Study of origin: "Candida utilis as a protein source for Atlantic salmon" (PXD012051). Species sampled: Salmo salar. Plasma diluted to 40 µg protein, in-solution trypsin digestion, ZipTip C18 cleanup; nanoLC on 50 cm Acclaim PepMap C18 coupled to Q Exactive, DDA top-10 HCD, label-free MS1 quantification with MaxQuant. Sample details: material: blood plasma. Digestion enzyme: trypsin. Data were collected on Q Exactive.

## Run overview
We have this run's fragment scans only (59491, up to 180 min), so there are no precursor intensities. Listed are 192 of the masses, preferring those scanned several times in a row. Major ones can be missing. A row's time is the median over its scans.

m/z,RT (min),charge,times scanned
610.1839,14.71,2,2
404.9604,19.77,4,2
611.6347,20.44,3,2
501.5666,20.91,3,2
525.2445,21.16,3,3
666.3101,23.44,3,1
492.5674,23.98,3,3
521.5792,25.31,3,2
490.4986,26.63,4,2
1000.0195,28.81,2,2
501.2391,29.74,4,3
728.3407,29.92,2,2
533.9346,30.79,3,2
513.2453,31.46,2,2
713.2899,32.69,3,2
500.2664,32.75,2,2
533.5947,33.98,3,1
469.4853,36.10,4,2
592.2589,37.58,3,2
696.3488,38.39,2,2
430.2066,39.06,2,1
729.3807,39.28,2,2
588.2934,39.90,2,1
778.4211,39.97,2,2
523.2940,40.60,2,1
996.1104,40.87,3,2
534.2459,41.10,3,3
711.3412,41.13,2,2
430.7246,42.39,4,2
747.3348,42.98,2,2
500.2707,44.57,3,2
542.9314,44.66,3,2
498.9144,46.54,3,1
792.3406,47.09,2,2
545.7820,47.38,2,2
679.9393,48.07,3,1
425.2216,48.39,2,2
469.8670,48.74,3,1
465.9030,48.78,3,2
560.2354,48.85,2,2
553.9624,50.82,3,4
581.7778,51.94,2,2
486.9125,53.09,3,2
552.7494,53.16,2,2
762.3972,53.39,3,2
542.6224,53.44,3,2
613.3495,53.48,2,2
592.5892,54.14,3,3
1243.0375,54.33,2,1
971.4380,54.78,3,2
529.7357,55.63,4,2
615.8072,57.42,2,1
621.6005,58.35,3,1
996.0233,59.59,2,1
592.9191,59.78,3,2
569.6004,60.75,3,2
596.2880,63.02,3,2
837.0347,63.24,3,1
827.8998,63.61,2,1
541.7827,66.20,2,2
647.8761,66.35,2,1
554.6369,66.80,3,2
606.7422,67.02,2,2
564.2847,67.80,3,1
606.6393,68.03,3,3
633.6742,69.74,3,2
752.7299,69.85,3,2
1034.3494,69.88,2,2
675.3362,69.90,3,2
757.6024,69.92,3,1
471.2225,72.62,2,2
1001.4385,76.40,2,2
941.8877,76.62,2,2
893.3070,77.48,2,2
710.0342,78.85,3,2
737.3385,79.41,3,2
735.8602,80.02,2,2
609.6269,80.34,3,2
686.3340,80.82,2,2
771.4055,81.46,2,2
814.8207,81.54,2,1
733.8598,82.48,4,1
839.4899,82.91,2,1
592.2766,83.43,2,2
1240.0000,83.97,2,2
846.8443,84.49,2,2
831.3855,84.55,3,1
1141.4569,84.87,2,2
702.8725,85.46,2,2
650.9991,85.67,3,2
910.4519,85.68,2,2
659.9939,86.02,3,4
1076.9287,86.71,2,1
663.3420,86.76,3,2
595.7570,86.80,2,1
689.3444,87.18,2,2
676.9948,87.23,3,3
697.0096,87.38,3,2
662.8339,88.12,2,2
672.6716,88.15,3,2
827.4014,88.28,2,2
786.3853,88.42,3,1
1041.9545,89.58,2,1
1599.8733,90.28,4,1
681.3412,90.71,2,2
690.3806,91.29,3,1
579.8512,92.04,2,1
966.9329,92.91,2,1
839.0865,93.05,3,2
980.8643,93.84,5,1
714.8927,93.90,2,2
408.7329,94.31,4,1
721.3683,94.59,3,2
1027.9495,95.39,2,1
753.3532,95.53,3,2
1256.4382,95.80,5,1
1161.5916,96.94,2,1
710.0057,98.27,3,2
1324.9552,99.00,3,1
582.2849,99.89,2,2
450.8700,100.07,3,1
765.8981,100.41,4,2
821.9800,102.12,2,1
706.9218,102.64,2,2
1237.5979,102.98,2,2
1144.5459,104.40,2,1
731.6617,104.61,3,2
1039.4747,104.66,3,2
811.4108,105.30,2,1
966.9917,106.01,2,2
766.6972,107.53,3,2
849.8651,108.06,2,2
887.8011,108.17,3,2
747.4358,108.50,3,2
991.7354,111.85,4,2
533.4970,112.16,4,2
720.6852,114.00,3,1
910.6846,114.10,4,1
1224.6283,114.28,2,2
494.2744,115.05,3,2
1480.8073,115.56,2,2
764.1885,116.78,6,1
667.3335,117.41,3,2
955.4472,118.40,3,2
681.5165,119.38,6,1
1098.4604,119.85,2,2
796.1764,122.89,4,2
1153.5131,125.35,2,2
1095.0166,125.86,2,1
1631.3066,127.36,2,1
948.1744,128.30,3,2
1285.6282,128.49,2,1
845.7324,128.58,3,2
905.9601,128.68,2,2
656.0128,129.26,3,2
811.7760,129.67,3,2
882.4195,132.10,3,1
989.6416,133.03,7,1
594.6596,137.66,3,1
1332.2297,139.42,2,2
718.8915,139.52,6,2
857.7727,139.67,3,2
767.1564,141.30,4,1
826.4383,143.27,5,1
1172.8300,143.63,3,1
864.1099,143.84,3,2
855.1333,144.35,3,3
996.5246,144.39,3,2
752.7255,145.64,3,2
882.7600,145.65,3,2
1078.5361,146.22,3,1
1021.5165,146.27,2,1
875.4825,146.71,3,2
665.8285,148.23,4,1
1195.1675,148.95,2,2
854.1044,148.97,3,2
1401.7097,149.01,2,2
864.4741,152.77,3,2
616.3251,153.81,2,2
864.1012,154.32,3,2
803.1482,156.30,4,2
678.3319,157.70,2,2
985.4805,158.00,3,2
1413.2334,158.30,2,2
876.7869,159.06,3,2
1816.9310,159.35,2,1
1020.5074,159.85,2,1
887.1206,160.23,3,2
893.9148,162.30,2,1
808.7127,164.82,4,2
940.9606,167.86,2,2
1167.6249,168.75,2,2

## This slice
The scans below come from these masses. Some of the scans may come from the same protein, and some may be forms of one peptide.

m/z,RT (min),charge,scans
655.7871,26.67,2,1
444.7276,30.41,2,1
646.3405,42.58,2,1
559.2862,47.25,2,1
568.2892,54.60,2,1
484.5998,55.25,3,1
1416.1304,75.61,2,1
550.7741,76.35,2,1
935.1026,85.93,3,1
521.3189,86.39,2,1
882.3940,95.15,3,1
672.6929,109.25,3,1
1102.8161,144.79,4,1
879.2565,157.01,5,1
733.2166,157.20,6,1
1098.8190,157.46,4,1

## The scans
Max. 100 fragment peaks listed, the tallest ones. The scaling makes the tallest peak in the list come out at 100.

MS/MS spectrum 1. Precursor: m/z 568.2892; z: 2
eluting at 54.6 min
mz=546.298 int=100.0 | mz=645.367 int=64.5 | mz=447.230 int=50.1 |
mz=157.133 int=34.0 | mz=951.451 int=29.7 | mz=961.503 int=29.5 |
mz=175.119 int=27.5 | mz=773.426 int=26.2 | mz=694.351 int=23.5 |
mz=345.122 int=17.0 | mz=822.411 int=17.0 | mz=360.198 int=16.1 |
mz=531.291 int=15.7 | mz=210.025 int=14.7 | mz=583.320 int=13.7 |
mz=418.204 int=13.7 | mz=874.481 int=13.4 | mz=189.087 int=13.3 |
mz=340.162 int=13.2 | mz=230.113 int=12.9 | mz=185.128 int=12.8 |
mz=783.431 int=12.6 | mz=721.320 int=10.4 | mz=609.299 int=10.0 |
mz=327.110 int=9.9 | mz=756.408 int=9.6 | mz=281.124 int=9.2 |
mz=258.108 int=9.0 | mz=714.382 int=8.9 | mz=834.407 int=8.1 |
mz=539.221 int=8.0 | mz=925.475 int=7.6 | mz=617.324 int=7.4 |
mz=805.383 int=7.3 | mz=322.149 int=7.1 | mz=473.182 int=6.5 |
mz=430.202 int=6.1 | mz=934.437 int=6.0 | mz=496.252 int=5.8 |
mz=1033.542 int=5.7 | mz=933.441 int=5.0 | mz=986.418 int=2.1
Peak identities:
175.119 y(1)
418.204 y(3)
531.291 y(4)
694.351 y(5)
822.411 y(6)
951.451 y(7)
185.128 b(2)
805.383 y(6)-NH3
933.441 y(7)-H2O
157.133 a(2)
ID: AIEQYLNER
Estimated confidence: 99%
Alternatives: none close
Source protein: Complement component C7 (CO7, B5X0R1)

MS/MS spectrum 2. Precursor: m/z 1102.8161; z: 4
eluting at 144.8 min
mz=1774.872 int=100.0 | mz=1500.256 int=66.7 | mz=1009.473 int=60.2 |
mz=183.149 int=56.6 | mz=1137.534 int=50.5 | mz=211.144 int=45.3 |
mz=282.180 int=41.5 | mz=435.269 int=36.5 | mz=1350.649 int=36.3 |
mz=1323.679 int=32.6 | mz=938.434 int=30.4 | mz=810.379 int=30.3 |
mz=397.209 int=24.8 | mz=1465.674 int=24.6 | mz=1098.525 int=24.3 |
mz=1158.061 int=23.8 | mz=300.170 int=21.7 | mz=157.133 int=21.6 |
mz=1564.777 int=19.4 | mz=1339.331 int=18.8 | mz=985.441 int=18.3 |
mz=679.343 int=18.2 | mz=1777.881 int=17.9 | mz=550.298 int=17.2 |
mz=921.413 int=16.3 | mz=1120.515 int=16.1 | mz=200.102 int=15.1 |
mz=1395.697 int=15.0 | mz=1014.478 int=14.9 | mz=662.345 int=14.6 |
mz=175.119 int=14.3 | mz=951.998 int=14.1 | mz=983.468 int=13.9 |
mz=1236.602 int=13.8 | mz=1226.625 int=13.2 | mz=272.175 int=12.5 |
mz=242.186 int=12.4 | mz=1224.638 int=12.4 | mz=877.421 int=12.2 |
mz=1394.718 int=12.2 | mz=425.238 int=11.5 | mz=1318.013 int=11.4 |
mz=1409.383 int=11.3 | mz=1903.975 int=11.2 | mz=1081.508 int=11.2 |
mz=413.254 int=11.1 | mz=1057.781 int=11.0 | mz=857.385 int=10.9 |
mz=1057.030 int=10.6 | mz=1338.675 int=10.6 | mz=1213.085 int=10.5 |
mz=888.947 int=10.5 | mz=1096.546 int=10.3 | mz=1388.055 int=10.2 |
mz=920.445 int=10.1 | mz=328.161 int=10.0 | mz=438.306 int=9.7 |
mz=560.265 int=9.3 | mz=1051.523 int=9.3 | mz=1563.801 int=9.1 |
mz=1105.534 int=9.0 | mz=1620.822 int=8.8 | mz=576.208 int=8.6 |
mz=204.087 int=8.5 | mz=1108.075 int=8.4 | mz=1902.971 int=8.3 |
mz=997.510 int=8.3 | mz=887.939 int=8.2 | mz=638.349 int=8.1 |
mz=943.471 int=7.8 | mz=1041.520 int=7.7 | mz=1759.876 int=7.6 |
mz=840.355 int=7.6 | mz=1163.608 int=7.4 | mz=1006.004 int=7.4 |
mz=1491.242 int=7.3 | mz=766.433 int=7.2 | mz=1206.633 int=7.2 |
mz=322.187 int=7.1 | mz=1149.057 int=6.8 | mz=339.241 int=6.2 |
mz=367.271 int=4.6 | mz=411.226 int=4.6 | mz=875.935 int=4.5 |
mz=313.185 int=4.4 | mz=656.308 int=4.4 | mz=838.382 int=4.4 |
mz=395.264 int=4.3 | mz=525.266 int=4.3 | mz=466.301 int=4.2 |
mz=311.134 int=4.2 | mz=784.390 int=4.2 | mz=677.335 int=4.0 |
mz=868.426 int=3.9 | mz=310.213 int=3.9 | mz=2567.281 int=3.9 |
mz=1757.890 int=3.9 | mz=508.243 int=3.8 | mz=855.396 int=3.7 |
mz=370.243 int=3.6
Peak identities:
175.119 y(1)
322.187 y(2)
435.269 y(3)
550.298 y(4)
679.343 y(5)
810.379 y(6)
938.434 y(7)
1009.473 y(8)
1137.534 y(9)
1236.602 y(10)
1350.649 y(11)
1465.674 y(12)
1774.872 y(15)
887.939 y(15)++
1902.971 y(16)
951.998 y(16)++
1108.075 y(19)++
1563.801 y(27)++
1338.675 y(35)+++
282.180 b(3)
395.264 b(4)
466.301 b(5)
921.413 y(7)-NH3
1120.515 y(9)-NH3
560.265 y(9)-H2O++
943.471 y(16)-NH3++
1163.608 y(20)-NH3++
1491.242 y(26)-NH3++
157.133 a(2)
367.271 a(4)
438.306 a(5)
183.149 internal-PL-CO
200.102 internal-QA
211.144 internal-PL
242.186 internal-LK
310.213 internal-PLV
313.185 internal-AQL
328.161 internal-QAQ
339.241 internal-LKP
370.243 internal-QLK
397.209 internal-PLAD
411.226 internal-PLAE
425.238 internal-PLVD
525.266 internal-PLAEN
638.349 internal-PLVDNV
656.308 internal-PLAENM
1903.975 y(16) isotope
ID: LAPLADNM[+15.9949]QAQLKPLAENMQAQLKPLVDNVQAQMEDLFR
Estimated confidence: 80%
Alternatives: LAPLADNMQAQLKPLAENM[+15.9949]QAQLKPLVDNVQAQMEDLFR 15%
Same sequence; the site is what is uncertain.
Source protein: Type-4 ice-structuring protein (AFP4, B5X6Y1)

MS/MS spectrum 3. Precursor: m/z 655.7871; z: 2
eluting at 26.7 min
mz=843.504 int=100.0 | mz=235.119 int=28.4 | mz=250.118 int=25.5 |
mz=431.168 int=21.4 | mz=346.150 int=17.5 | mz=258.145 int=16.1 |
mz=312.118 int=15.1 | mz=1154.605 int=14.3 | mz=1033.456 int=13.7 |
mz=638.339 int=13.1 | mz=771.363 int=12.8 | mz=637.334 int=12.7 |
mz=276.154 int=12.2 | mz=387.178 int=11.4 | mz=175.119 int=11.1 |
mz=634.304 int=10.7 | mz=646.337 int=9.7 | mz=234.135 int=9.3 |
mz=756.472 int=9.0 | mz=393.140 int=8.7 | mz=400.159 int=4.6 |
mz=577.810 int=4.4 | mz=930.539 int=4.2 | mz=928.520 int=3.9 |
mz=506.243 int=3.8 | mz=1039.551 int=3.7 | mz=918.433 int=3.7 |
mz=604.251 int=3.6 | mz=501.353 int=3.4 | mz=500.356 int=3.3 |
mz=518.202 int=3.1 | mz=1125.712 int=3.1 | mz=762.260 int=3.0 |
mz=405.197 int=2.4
Peak identities:
276.154 y(2)
405.197 y(3)
506.243 y(4)
634.304 y(5)
771.363 y(6)
918.433 y(7)
1033.456 y(8)
393.140 b(3)
258.145 y(2)-H2O
250.118 a(2)
400.159 internal-DFH
ID: NYDFHQTEEK
Estimated confidence: 99%
Alternatives: none close
Source protein: Complement component C7 (CO7, B5X0R1)

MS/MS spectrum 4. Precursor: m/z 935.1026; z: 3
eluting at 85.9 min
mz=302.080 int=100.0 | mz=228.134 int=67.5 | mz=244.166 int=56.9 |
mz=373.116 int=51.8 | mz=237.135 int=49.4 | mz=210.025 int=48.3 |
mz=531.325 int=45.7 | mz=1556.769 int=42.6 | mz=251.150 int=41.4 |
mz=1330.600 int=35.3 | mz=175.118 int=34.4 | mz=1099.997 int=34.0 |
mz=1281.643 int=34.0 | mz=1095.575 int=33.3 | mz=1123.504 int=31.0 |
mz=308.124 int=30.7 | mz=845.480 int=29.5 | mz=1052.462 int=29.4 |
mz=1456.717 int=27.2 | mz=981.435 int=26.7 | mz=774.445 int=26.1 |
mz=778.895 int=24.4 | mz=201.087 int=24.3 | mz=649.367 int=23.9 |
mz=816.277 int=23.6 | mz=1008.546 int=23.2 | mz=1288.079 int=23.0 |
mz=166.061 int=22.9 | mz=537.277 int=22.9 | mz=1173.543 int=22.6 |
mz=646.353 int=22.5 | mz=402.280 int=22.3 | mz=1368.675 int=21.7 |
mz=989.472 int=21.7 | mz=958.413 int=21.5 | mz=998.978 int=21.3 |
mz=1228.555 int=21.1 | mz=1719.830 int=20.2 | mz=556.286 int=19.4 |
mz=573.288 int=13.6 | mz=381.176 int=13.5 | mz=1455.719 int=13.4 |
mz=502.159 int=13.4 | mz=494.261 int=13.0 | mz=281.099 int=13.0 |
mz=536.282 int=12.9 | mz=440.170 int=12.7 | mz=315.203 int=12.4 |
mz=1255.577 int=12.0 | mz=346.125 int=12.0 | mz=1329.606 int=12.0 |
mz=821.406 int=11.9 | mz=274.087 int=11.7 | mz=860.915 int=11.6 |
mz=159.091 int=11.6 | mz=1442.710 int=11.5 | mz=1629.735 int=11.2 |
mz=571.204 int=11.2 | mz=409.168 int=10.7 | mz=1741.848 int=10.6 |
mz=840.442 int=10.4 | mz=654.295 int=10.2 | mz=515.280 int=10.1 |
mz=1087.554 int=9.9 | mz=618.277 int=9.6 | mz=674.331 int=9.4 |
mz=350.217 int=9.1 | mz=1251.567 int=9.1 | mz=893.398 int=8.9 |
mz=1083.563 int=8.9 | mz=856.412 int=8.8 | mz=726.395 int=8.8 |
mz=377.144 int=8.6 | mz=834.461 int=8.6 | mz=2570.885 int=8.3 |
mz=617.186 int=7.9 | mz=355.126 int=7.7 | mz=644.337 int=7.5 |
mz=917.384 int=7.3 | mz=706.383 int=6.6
Peak identities:
175.118 y(1)
402.280 y(3)
531.325 y(4)
646.353 y(5)
774.445 y(6)
845.480 y(7)
1008.546 y(8)
1095.575 y(9)
1281.643 y(10)
1368.675 y(11)
1455.719 y(12)
1556.769 y(13)
778.895 y(13)++
1719.830 y(14)
228.134 b(2)
989.472 y(16)-H2O++
377.144 internal-NDF
159.091 immonium W
1456.717 y(12) isotope
ID: VQNDFSDEFYTSSWSYAKDEVKR via the M+2 peak
Estimated confidence: 85%
Alternatives: VQN[+0.9840]DFSDEFYTSSWSYAKDEVKR via the M+1 peak 10%
Deamidation and a 13C precursor both add about 1 Da.
Source protein: Complement component C7 (CO7, B5X0R1)

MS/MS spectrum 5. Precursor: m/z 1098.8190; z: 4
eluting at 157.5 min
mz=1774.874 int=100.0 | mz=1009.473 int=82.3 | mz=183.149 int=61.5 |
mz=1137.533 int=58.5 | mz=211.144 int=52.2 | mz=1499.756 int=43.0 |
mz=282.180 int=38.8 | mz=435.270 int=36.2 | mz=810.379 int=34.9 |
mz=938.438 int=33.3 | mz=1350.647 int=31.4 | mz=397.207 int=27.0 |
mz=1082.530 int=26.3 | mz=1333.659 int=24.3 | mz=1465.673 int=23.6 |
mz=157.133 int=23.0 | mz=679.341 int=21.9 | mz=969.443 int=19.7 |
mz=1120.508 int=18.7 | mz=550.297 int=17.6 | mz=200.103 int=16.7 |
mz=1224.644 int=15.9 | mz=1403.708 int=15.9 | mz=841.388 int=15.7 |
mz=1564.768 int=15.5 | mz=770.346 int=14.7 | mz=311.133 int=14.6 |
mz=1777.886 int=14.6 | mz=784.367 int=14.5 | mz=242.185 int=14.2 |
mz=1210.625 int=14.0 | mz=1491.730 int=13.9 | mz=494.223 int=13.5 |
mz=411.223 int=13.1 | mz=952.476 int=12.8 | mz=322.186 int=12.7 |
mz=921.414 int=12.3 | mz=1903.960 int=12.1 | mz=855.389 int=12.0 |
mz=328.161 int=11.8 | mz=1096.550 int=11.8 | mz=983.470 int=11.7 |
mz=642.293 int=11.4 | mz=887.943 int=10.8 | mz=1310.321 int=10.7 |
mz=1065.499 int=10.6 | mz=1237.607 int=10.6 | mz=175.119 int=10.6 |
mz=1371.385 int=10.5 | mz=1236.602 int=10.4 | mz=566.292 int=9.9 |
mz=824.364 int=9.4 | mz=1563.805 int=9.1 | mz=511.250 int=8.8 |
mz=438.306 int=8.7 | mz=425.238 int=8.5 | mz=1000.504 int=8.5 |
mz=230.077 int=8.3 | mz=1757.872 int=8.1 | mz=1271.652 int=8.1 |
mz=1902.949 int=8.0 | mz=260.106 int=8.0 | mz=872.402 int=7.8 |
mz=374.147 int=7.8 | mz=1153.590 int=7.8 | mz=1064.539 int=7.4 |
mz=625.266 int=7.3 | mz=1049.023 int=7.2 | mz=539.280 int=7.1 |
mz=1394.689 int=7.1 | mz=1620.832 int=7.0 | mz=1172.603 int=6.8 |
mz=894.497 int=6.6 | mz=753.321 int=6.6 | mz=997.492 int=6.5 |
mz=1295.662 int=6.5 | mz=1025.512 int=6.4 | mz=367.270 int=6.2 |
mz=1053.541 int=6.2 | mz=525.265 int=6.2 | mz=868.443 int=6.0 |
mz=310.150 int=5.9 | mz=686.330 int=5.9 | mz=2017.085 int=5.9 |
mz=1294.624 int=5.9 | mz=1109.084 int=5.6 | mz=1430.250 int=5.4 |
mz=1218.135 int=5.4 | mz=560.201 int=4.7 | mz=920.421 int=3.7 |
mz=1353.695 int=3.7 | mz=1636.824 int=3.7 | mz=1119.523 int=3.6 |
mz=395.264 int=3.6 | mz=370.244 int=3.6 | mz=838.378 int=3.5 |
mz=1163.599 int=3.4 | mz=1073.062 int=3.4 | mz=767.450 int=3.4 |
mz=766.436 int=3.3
Peak identities:
175.119 y(1)
322.186 y(2)
435.270 y(3)
550.297 y(4)
679.341 y(5)
810.379 y(6)
938.438 y(7)
1009.473 y(8)
1137.533 y(9)
1236.602 y(10)
1350.647 y(11)
1465.673 y(12)
1774.874 y(15)
887.943 y(15)++
1394.689 y(24)++
1499.756 y(26)++
1563.805 y(27)++
282.180 b(3)
395.264 b(4)
1025.512 b(10)
920.421 y(7)-H2O
921.414 y(7)-NH3
1119.523 y(9)-H2O
1120.508 y(9)-NH3
1163.599 y(20)-NH3++
157.133 a(2)
367.270 a(4)
183.149 internal-PL-CO
200.103 internal-QA
211.144 internal-PL
230.077 internal-DN
242.185 internal-LK
260.106 internal-MQ
328.161 internal-QAQ
370.244 internal-QLK
374.147 internal-NMQ
397.207 internal-PLAD
411.223 internal-PLAE
425.238 internal-PLVD
438.306 internal-KPLV
511.250 internal-PLADN
525.265 internal-PLAEN
539.280 internal-PLVDN
642.293 internal-PLADNM
1237.607 y(10) isotope
ID: LAPLADNMQAQLKPLAENMQAQLKPLVDNVQAQMEDLFR
Estimated confidence: 95%
Alternatives: none close
Source protein: Type-4 ice-structuring protein (AFP4, B5X6Y1)

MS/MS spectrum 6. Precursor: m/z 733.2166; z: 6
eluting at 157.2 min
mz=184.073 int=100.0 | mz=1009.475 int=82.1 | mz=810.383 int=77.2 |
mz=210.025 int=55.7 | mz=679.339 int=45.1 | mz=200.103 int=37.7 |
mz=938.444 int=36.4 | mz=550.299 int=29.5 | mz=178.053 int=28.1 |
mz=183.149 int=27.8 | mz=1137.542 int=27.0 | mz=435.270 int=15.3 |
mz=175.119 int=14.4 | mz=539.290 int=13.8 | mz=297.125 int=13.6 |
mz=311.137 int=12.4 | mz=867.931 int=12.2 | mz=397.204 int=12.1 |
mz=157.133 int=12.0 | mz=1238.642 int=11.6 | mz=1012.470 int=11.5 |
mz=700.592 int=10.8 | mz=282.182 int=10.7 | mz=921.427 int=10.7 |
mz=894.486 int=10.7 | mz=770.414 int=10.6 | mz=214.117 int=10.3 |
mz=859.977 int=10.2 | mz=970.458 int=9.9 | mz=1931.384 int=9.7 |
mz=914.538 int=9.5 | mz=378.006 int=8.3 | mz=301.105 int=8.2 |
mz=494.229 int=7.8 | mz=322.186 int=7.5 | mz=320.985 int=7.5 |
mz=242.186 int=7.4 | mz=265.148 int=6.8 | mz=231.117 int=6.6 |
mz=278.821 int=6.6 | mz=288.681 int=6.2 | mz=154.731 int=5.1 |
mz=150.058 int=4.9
Peak identities:
175.119 y(1)
322.186 y(2)
435.270 y(3)
550.299 y(4)
679.339 y(5)
810.383 y(6)
938.444 y(7)
1009.475 y(8)
1137.542 y(9)
282.182 b(3)
1238.642 b(34)+++
921.427 y(7)-NH3
894.486 b(17)-NH3++
157.133 a(2)
200.103 internal-QA
214.117 internal-NV
242.186 internal-LK
ID: LAPLADNMQAQLKPLAENMQAQLKPLVDNVQAQMEDLFR via the M+2 peak
Estimated confidence: 75%
Alternatives: anything else 25%
Source protein: Type-4 ice-structuring protein (AFP4, B5X6Y1), if the peptide is right

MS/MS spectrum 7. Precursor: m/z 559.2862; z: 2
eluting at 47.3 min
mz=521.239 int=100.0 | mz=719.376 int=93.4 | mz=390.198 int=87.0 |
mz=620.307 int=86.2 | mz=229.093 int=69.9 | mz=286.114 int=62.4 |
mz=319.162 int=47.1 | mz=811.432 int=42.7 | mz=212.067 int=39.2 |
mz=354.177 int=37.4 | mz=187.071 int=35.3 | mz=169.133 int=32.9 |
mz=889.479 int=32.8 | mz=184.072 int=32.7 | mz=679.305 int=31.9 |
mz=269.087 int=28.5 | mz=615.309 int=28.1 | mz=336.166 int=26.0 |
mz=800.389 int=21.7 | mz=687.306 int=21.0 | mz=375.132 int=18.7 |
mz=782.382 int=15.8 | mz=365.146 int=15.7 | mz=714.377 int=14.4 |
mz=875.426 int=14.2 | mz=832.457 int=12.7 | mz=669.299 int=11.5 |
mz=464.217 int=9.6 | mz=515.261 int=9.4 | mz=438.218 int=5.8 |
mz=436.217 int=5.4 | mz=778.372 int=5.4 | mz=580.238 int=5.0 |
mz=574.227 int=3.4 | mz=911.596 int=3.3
Peak identities:
319.162 y(3)
390.198 y(4)
521.239 y(5)
620.307 y(6)
719.376 y(7)
832.457 y(8)
889.479 y(9)
229.093 b(2)
286.114 b(3)
212.067 b(2)-NH3
269.087 b(3)-NH3
782.382 b(8)-NH3
375.132 internal-MAGD
ID: NNGLVVMAGDK
Estimated confidence: 99%
Alternatives: none close
Source protein: Complement component C7 (CO7, B5X0R1)

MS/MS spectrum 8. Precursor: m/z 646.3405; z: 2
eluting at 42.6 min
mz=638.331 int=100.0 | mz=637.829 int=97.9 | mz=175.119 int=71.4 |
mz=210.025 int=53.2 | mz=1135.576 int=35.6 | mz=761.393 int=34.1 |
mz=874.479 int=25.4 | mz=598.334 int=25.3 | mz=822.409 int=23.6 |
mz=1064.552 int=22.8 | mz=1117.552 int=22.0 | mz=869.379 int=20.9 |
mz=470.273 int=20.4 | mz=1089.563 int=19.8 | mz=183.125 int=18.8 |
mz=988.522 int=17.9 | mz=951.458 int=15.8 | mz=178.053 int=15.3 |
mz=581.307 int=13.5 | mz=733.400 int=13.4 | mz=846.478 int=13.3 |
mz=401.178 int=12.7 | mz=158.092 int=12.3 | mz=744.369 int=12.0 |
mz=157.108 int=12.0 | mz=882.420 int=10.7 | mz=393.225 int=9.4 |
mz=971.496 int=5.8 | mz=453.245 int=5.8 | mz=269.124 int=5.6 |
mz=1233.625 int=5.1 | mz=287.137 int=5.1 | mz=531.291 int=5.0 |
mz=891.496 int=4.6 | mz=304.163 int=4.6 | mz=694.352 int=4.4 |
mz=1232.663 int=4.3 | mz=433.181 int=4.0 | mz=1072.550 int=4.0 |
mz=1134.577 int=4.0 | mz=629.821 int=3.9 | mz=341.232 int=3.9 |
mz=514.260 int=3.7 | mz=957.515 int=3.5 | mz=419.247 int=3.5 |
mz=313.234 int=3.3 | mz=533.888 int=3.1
Relative to scan 1, this peptide measures about 156.10 Da heavier. Shared peaks include that scan's y(1), y(4), y(5), y(6) and y(7). Shifted by that mass: that scan's b(2) to 341.232 (b(3) here).
Peak identities:
175.119 y(1)
304.163 y(2)
531.291 y(4)
694.352 y(5)
822.409 y(6)
951.458 y(7)
1064.552 y(8)
1135.576 y(9)
341.232 b(3)
470.273 b(4)
598.334 b(5)
761.393 b(6)
874.479 b(7)
988.522 b(8)
1117.552 b(9)
157.108 y(1)-H2O
158.092 y(1)-NH3
287.137 y(2)-NH3
401.178 y(3)-NH3
514.260 y(4)-NH3
453.245 b(4)-NH3
581.307 b(5)-NH3
744.369 b(6)-NH3
971.496 b(8)-NH3
313.234 a(3)
733.400 a(6)
637.829 p-NH3++
638.331 p-NH3++ isotope
ID: RAIEQYLNER
Estimated confidence: 99%
Alternatives: none close
Source protein: Complement component C7 (CO7, B5X0R1)

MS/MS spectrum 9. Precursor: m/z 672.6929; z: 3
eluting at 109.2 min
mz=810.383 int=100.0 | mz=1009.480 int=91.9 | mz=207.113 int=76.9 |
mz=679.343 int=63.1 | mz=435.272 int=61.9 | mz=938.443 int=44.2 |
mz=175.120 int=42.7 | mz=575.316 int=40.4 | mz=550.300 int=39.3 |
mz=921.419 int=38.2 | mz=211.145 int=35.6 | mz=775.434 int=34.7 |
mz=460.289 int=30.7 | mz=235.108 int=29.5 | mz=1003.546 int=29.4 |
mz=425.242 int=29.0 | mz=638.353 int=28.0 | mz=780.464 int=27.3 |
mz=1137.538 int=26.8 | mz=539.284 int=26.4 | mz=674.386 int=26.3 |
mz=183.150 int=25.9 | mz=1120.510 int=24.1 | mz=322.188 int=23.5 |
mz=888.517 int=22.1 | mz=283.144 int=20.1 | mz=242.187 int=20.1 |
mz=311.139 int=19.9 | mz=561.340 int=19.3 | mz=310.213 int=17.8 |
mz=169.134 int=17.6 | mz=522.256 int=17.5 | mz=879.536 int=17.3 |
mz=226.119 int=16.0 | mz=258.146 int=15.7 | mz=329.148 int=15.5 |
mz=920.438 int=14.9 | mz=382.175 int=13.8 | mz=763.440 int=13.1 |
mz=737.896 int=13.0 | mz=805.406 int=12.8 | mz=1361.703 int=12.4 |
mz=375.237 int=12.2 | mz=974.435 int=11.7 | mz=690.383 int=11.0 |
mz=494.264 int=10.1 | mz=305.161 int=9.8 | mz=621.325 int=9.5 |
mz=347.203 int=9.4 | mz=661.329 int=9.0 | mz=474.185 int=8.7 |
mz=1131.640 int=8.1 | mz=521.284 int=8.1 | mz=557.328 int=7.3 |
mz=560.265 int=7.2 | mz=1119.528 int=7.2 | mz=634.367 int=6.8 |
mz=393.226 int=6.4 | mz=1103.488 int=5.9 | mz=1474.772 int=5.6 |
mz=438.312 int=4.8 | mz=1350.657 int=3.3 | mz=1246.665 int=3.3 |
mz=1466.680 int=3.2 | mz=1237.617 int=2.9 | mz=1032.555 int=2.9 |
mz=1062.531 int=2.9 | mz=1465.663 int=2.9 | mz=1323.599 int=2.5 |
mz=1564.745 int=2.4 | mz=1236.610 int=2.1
Against scan 5, the neutral mass is about 2376.19 Da lighter. Recurring here: scan 5's y(4), y(5), y(6), y(7), y(8), y(9), y(10) and y(11).
Peak identities:
175.120 y(1)
322.188 y(2)
435.272 y(3)
550.300 y(4)
679.343 y(5)
810.383 y(6)
938.443 y(7)
1009.480 y(8)
1137.538 y(9)
1236.610 y(10)
1350.657 y(11)
1564.745 y(13)
242.187 b(2)
780.464 b(7)
879.536 b(8)
305.161 y(2)-NH3
661.329 y(5)-H2O
920.438 y(7)-H2O
921.419 y(7)-NH3
1119.528 y(9)-H2O
1120.510 y(9)-NH3
560.265 y(9)-H2O++
763.440 b(7)-NH3
183.150 internal-PL-CO
211.145 internal-PL
310.213 internal-PLV
329.148 internal-VDN
425.242 internal-PLVD
438.312 internal-KPLV
539.284 internal-PLVDN
638.353 internal-PLVDNV
1237.617 y(10) isotope
ID: LKPLVDNVQAQMEDLFR
Estimated confidence: 99%
Alternatives: none close
Source protein: Type-4 ice-structuring protein (AFP4, B5X6Y1)

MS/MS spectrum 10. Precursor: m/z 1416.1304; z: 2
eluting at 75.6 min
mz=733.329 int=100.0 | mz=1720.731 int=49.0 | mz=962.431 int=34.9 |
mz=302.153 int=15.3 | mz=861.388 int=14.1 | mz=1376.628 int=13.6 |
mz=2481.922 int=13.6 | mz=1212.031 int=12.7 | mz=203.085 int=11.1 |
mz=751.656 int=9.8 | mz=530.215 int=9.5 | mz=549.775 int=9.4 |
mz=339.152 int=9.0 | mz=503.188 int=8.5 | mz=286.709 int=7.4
Peak identities:
733.329 y(6)
861.388 y(7)
962.431 y(8)
1376.628 y(13)
1720.731 y(16)
203.085 b(2)
302.153 b(3)
ID: AMVVYAQFGGSPC[+57.0215]SGGATQTQPC[+57.0215]ETAR
Estimated confidence: 90%
Alternatives: none close
Source protein: Complement component C7 (CO7, B5X0R1)

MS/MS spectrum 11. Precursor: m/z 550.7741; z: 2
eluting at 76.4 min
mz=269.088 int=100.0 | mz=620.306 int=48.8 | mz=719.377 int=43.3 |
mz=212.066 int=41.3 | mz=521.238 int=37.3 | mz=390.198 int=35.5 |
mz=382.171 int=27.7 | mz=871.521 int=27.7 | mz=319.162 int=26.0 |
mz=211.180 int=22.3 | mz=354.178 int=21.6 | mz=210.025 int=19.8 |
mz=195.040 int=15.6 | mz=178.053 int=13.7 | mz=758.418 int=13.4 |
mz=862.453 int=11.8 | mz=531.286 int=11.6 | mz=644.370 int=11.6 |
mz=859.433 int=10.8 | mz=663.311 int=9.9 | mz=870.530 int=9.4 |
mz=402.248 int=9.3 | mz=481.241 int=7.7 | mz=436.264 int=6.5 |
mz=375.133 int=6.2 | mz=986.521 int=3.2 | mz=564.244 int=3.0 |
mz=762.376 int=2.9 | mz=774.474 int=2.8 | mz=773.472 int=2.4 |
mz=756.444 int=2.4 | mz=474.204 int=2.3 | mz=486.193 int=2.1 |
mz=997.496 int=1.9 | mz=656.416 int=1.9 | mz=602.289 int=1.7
Peak identities:
319.162 y(3)
390.198 y(4)
521.238 y(5)
620.306 y(6)
719.377 y(7)
212.066 b(2)
269.088 b(3)
382.171 b(4)
481.241 b(5)
195.040 b(2)-NH3
354.178 a(4)
375.133 internal-MAGD
ID: N[-17.0265]NGLVVMAGDK
Estimated confidence: 35%
Alternatives: NN[-17.0265]GLVVMAGDK 35%; anything else 30%
Same sequence; the site is what is uncertain.
Source protein: Complement component C7 (CO7, B5X0R1), if the peptide is right

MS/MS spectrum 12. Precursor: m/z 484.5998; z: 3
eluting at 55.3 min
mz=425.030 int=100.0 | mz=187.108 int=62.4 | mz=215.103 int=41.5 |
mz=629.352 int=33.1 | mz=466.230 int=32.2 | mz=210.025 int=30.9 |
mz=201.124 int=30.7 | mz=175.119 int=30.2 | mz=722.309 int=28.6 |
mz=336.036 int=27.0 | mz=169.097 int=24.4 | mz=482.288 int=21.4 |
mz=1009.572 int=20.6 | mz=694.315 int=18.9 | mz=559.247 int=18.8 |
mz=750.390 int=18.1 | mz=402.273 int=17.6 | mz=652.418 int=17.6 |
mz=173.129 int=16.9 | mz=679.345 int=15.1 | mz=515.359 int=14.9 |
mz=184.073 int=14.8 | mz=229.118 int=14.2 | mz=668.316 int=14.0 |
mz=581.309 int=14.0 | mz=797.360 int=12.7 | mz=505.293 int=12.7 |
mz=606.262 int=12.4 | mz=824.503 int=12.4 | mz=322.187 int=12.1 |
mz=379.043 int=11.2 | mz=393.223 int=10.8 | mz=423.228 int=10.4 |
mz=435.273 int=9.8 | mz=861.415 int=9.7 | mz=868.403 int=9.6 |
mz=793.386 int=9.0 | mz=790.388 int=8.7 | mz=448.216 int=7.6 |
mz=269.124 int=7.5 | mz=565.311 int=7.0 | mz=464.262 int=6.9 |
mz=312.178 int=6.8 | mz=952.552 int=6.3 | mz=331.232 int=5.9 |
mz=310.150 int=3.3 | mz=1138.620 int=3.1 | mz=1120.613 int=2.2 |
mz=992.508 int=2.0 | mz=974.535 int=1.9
Peak identities:
331.232 y(3)
402.273 y(4)
515.359 y(5)
652.418 y(6)
824.503 y(8)
952.552 y(10)
1009.572 y(11)
505.293 y(11)++
1138.620 y(12)
215.103 b(2)
1120.613 y(12)-H2O
187.108 a(2)
310.150 internal-TAH
322.187 internal-AHI
393.223 internal-AHIA
ID: VDVEGGATAHIAALK
Estimated confidence: 99%
Alternatives: none close
Source protein: Complement component C7 (CO7, B5X0R1)

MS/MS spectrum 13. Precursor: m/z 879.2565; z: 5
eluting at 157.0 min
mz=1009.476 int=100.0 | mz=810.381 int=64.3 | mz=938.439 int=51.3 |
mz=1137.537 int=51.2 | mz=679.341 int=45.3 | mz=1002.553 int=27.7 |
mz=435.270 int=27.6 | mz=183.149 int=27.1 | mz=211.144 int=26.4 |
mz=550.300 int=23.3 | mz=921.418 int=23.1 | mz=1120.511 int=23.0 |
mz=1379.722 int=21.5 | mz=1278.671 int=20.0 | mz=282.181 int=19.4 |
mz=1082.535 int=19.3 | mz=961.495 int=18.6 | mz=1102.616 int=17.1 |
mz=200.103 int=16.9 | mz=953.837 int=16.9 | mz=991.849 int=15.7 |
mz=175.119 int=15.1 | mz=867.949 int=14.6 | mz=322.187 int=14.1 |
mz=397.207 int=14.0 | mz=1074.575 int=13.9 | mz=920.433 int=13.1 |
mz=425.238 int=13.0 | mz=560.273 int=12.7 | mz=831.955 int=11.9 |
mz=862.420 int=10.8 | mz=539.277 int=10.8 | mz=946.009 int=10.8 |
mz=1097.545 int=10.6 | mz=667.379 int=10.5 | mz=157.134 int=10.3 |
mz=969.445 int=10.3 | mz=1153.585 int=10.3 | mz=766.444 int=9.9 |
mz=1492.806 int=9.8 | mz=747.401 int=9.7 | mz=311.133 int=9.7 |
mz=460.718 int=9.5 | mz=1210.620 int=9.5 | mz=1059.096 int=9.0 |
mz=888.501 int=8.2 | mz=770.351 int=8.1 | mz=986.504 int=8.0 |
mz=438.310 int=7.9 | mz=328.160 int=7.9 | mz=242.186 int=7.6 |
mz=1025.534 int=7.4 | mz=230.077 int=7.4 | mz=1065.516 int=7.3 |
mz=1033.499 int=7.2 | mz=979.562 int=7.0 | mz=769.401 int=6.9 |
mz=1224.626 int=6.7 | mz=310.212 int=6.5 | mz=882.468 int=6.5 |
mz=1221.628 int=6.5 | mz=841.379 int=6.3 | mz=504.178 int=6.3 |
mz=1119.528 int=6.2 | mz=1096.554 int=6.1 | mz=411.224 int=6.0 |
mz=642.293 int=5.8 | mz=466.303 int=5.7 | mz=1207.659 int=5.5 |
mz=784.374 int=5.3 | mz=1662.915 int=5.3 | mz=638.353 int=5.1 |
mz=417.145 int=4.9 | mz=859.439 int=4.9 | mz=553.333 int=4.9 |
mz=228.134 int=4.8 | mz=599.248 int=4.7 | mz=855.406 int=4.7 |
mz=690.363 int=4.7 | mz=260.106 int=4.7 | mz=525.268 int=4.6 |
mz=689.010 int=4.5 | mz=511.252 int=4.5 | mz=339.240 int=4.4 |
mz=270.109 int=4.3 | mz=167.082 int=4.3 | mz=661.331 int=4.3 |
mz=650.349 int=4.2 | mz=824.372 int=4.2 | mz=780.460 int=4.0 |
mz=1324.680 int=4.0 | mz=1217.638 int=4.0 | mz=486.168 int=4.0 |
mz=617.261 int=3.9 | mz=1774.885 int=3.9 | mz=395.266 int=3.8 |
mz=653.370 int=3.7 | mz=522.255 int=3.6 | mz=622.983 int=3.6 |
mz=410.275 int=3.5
The same neutral mass as scan 5, in a different charge state and at about the same time. Shared peaks include that scan's y(3), y(4), y(5), y(6), y(7), y(8), y(9) and y(15).
Peak identities:
175.119 y(1)
322.187 y(2)
435.270 y(3)
550.300 y(4)
679.341 y(5)
810.381 y(6)
938.439 y(7)
1009.476 y(8)
1137.537 y(9)
1774.885 y(15)
282.181 b(3)
395.266 b(4)
466.303 b(5)
1025.534 b(19)++
661.331 y(5)-H2O
920.433 y(7)-H2O
921.418 y(7)-NH3
460.718 y(7)-H2O++
1119.528 y(9)-H2O
1120.511 y(9)-NH3
157.134 a(2)
438.310 a(5)
183.149 internal-PL-CO
200.103 internal-QA
211.144 internal-PL
228.134 internal-VQ
230.077 internal-DN
242.186 internal-LK
260.106 internal-MQ
310.212 internal-PLV
328.160 internal-QAQ
339.240 internal-LKP
397.207 internal-PLAD
410.275 internal-KPLA
411.224 internal-PLAE
425.238 internal-PLVD
504.178 internal-QMED
511.252 internal-PLADN
525.268 internal-PLAEN
638.353 internal-PLVDNV
642.293 internal-PLADNM
ID: LAPLADNMQAQLKPLAENMQAQLKPLVDNVQAQMEDLFR
Estimated confidence: 90%
Alternatives: none close
Source protein: Type-4 ice-structuring protein (AFP4, B5X6Y1)
Likely also present: DATM[+15.9949]SILDIGLLTGFIVDTDDLKR, charge 3, m/z 880.13; its peaks: y(6) 747.401, y(8) 961.495, y(9) 1074.575, y(11) 1278.671, y(12) 1379.722, y(13) 1492.806, y(15) 1662.915

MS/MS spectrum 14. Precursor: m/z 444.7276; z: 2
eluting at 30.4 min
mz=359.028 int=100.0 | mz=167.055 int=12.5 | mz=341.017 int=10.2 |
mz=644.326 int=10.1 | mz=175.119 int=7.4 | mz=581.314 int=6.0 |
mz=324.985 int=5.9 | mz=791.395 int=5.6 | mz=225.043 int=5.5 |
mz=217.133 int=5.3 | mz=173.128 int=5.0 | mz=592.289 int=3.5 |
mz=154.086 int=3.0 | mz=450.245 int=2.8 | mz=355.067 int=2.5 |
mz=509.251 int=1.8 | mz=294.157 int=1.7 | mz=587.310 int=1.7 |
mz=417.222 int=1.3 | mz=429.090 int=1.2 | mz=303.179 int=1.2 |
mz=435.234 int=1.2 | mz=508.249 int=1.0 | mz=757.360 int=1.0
Peak identities:
175.119 y(1)
303.179 y(2)
450.245 y(3)
587.310 y(4)
294.157 y(4)++
644.326 y(5)
791.395 y(6)
217.133 a(2)
ID: PFGHFQR
Estimated confidence: 99%
Alternatives: none close
Source protein: CD59 glycoprotein (ly97.3, A0A1S3QTX5)

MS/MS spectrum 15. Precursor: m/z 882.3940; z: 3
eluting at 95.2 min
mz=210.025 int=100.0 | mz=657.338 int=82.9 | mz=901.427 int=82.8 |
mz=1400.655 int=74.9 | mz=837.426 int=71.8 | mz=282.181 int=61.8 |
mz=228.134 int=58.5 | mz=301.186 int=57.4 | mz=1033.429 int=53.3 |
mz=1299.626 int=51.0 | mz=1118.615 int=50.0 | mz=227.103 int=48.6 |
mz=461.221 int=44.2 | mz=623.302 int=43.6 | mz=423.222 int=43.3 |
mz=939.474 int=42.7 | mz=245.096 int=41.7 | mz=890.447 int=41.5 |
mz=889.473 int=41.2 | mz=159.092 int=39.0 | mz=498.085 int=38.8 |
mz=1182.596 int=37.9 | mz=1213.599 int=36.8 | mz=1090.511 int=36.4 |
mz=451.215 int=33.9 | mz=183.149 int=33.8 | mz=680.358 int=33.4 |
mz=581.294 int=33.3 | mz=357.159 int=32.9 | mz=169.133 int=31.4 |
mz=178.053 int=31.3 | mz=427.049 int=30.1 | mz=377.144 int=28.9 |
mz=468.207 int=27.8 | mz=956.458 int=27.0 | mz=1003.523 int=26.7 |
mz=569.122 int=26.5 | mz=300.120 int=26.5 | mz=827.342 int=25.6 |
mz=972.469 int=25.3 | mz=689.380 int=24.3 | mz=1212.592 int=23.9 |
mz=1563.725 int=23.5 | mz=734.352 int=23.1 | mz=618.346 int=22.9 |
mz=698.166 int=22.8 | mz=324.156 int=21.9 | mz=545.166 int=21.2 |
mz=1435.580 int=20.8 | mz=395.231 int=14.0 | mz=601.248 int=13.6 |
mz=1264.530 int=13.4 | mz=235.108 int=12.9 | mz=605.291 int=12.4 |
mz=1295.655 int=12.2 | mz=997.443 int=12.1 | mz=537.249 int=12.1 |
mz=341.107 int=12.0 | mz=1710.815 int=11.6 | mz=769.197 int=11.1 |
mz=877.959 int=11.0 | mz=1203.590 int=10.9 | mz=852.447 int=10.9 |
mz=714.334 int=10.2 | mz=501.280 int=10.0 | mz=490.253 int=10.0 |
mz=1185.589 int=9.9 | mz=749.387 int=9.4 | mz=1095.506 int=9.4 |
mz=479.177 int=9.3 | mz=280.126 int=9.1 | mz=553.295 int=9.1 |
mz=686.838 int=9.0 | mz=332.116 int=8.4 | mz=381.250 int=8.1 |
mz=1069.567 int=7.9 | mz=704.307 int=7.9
Peak identities:
490.253 y(4)
618.346 y(5)
689.380 y(6)
852.447 y(7)
939.474 y(8)
1212.592 y(10)
1299.626 y(11)
1400.655 y(12)
1563.725 y(13)
1710.815 y(14)
228.134 b(2)
1264.530 y(21)-H2O++
159.092 immonium W
ID: VQNDFSDEFYTSSWSYAKDEVK
Estimated confidence: 99%
Alternatives: none close
Source protein: Complement component C7 (CO7, B5X0R1)
Likely also present: EAPEPVPDSPAIVSAPLAPM[+15.9949]PVC[+57.0215]PGK, charge 3, m/z 881.45; its peaks: y(3) 301.186, y(4) 461.221, b(6) 623.302, y(6) 657.338, y(8) 901.427, y(9) 972.469, b(11) 1090.511, y(11) 1182.596, b(12) 1203.590

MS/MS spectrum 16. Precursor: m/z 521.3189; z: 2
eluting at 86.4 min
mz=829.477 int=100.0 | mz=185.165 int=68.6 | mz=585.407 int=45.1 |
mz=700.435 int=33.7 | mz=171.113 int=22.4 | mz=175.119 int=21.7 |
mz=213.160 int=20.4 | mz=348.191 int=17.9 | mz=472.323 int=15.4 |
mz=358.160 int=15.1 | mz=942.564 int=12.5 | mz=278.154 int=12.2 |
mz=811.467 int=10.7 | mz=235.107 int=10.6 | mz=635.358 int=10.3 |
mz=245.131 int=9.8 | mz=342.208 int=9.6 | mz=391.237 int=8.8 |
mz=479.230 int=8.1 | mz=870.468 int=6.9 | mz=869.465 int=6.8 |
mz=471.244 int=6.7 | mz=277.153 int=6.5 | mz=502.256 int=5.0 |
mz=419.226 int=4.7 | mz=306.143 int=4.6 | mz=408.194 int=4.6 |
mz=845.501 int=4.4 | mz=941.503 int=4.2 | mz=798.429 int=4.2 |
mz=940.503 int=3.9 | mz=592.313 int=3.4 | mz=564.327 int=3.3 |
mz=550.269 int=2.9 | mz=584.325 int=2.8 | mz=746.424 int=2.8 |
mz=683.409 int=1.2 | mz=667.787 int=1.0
Peak identities:
175.119 y(1)
472.323 y(4)
585.407 y(5)
829.477 y(7)
942.564 y(8)
213.160 b(2)
811.467 y(7)-H2O
185.165 a(2)
358.160 internal-LDE
471.244 internal-LDEL
ID: VLDELLLAR
Estimated confidence: 65%
Alternatives: VLEDLLLAR 10%; anything else 25%
The peaks leave doubt about the order of one residue pair.

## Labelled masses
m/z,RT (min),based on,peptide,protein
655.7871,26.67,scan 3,NYDFHQTEEK,CO7
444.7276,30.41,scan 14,PFGHFQR,ly97.3
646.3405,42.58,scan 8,RAIEQYLNER,CO7
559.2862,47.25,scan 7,NNGLVVMAGDK,CO7
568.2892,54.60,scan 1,AIEQYLNER,CO7
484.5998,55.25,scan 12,VDVEGGATAHIAALK,CO7
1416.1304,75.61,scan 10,AMVVYAQFGGSPC[+57.0215]SGGATQTQPC[+57.0215]ETAR,CO7
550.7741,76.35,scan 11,N[-17.0265]NGLVVMAGDK (only a guess),"CO7, if the peptide is right"
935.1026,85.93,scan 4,VQNDFSDEFYTSSWSYAKDEVKR via the M+2 peak,CO7
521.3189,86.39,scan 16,VLDELLLAR (uncertain),-
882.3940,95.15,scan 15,VQNDFSDEFYTSSWSYAKDEVK,CO7
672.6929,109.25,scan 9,LKPLVDNVQAQMEDLFR,AFP4
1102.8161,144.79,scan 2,LAPLADNM[+15.9949]QAQLKPLAENMQAQLKPLVDNVQAQMEDLFR (site uncertain),AFP4
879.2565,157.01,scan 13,LAPLADNMQAQLKPLAENMQAQLKPLVDNVQAQMEDLFR,AFP4
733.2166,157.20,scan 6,LAPLADNMQAQLKPLAENMQAQLKPLVDNVQAQMEDLFR via the M+2 peak (uncertain),"AFP4, if the peptide is right"
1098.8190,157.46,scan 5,LAPLADNMQAQLKPLAENMQAQLKPLVDNVQAQMEDLFR,AFP4

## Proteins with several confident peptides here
- Scans 1, 3, 4, 7, 8, 10, 12 and 15: 8 peptides of Complement component C7 (CO7, B5X0R1). These scans cover residues 54-80, 195-217, 229-238, 372-386, 440-449 and 459-469 of its 845 residues. Scan 11 may belong here too.
- Scans 2, 5, 9 and 13: 2 peptides of Type-4 ice-structuring protein (AFP4, B5X6Y1). These scans cover residues 71-109 of its 120 residues. Scan 6 may belong here too.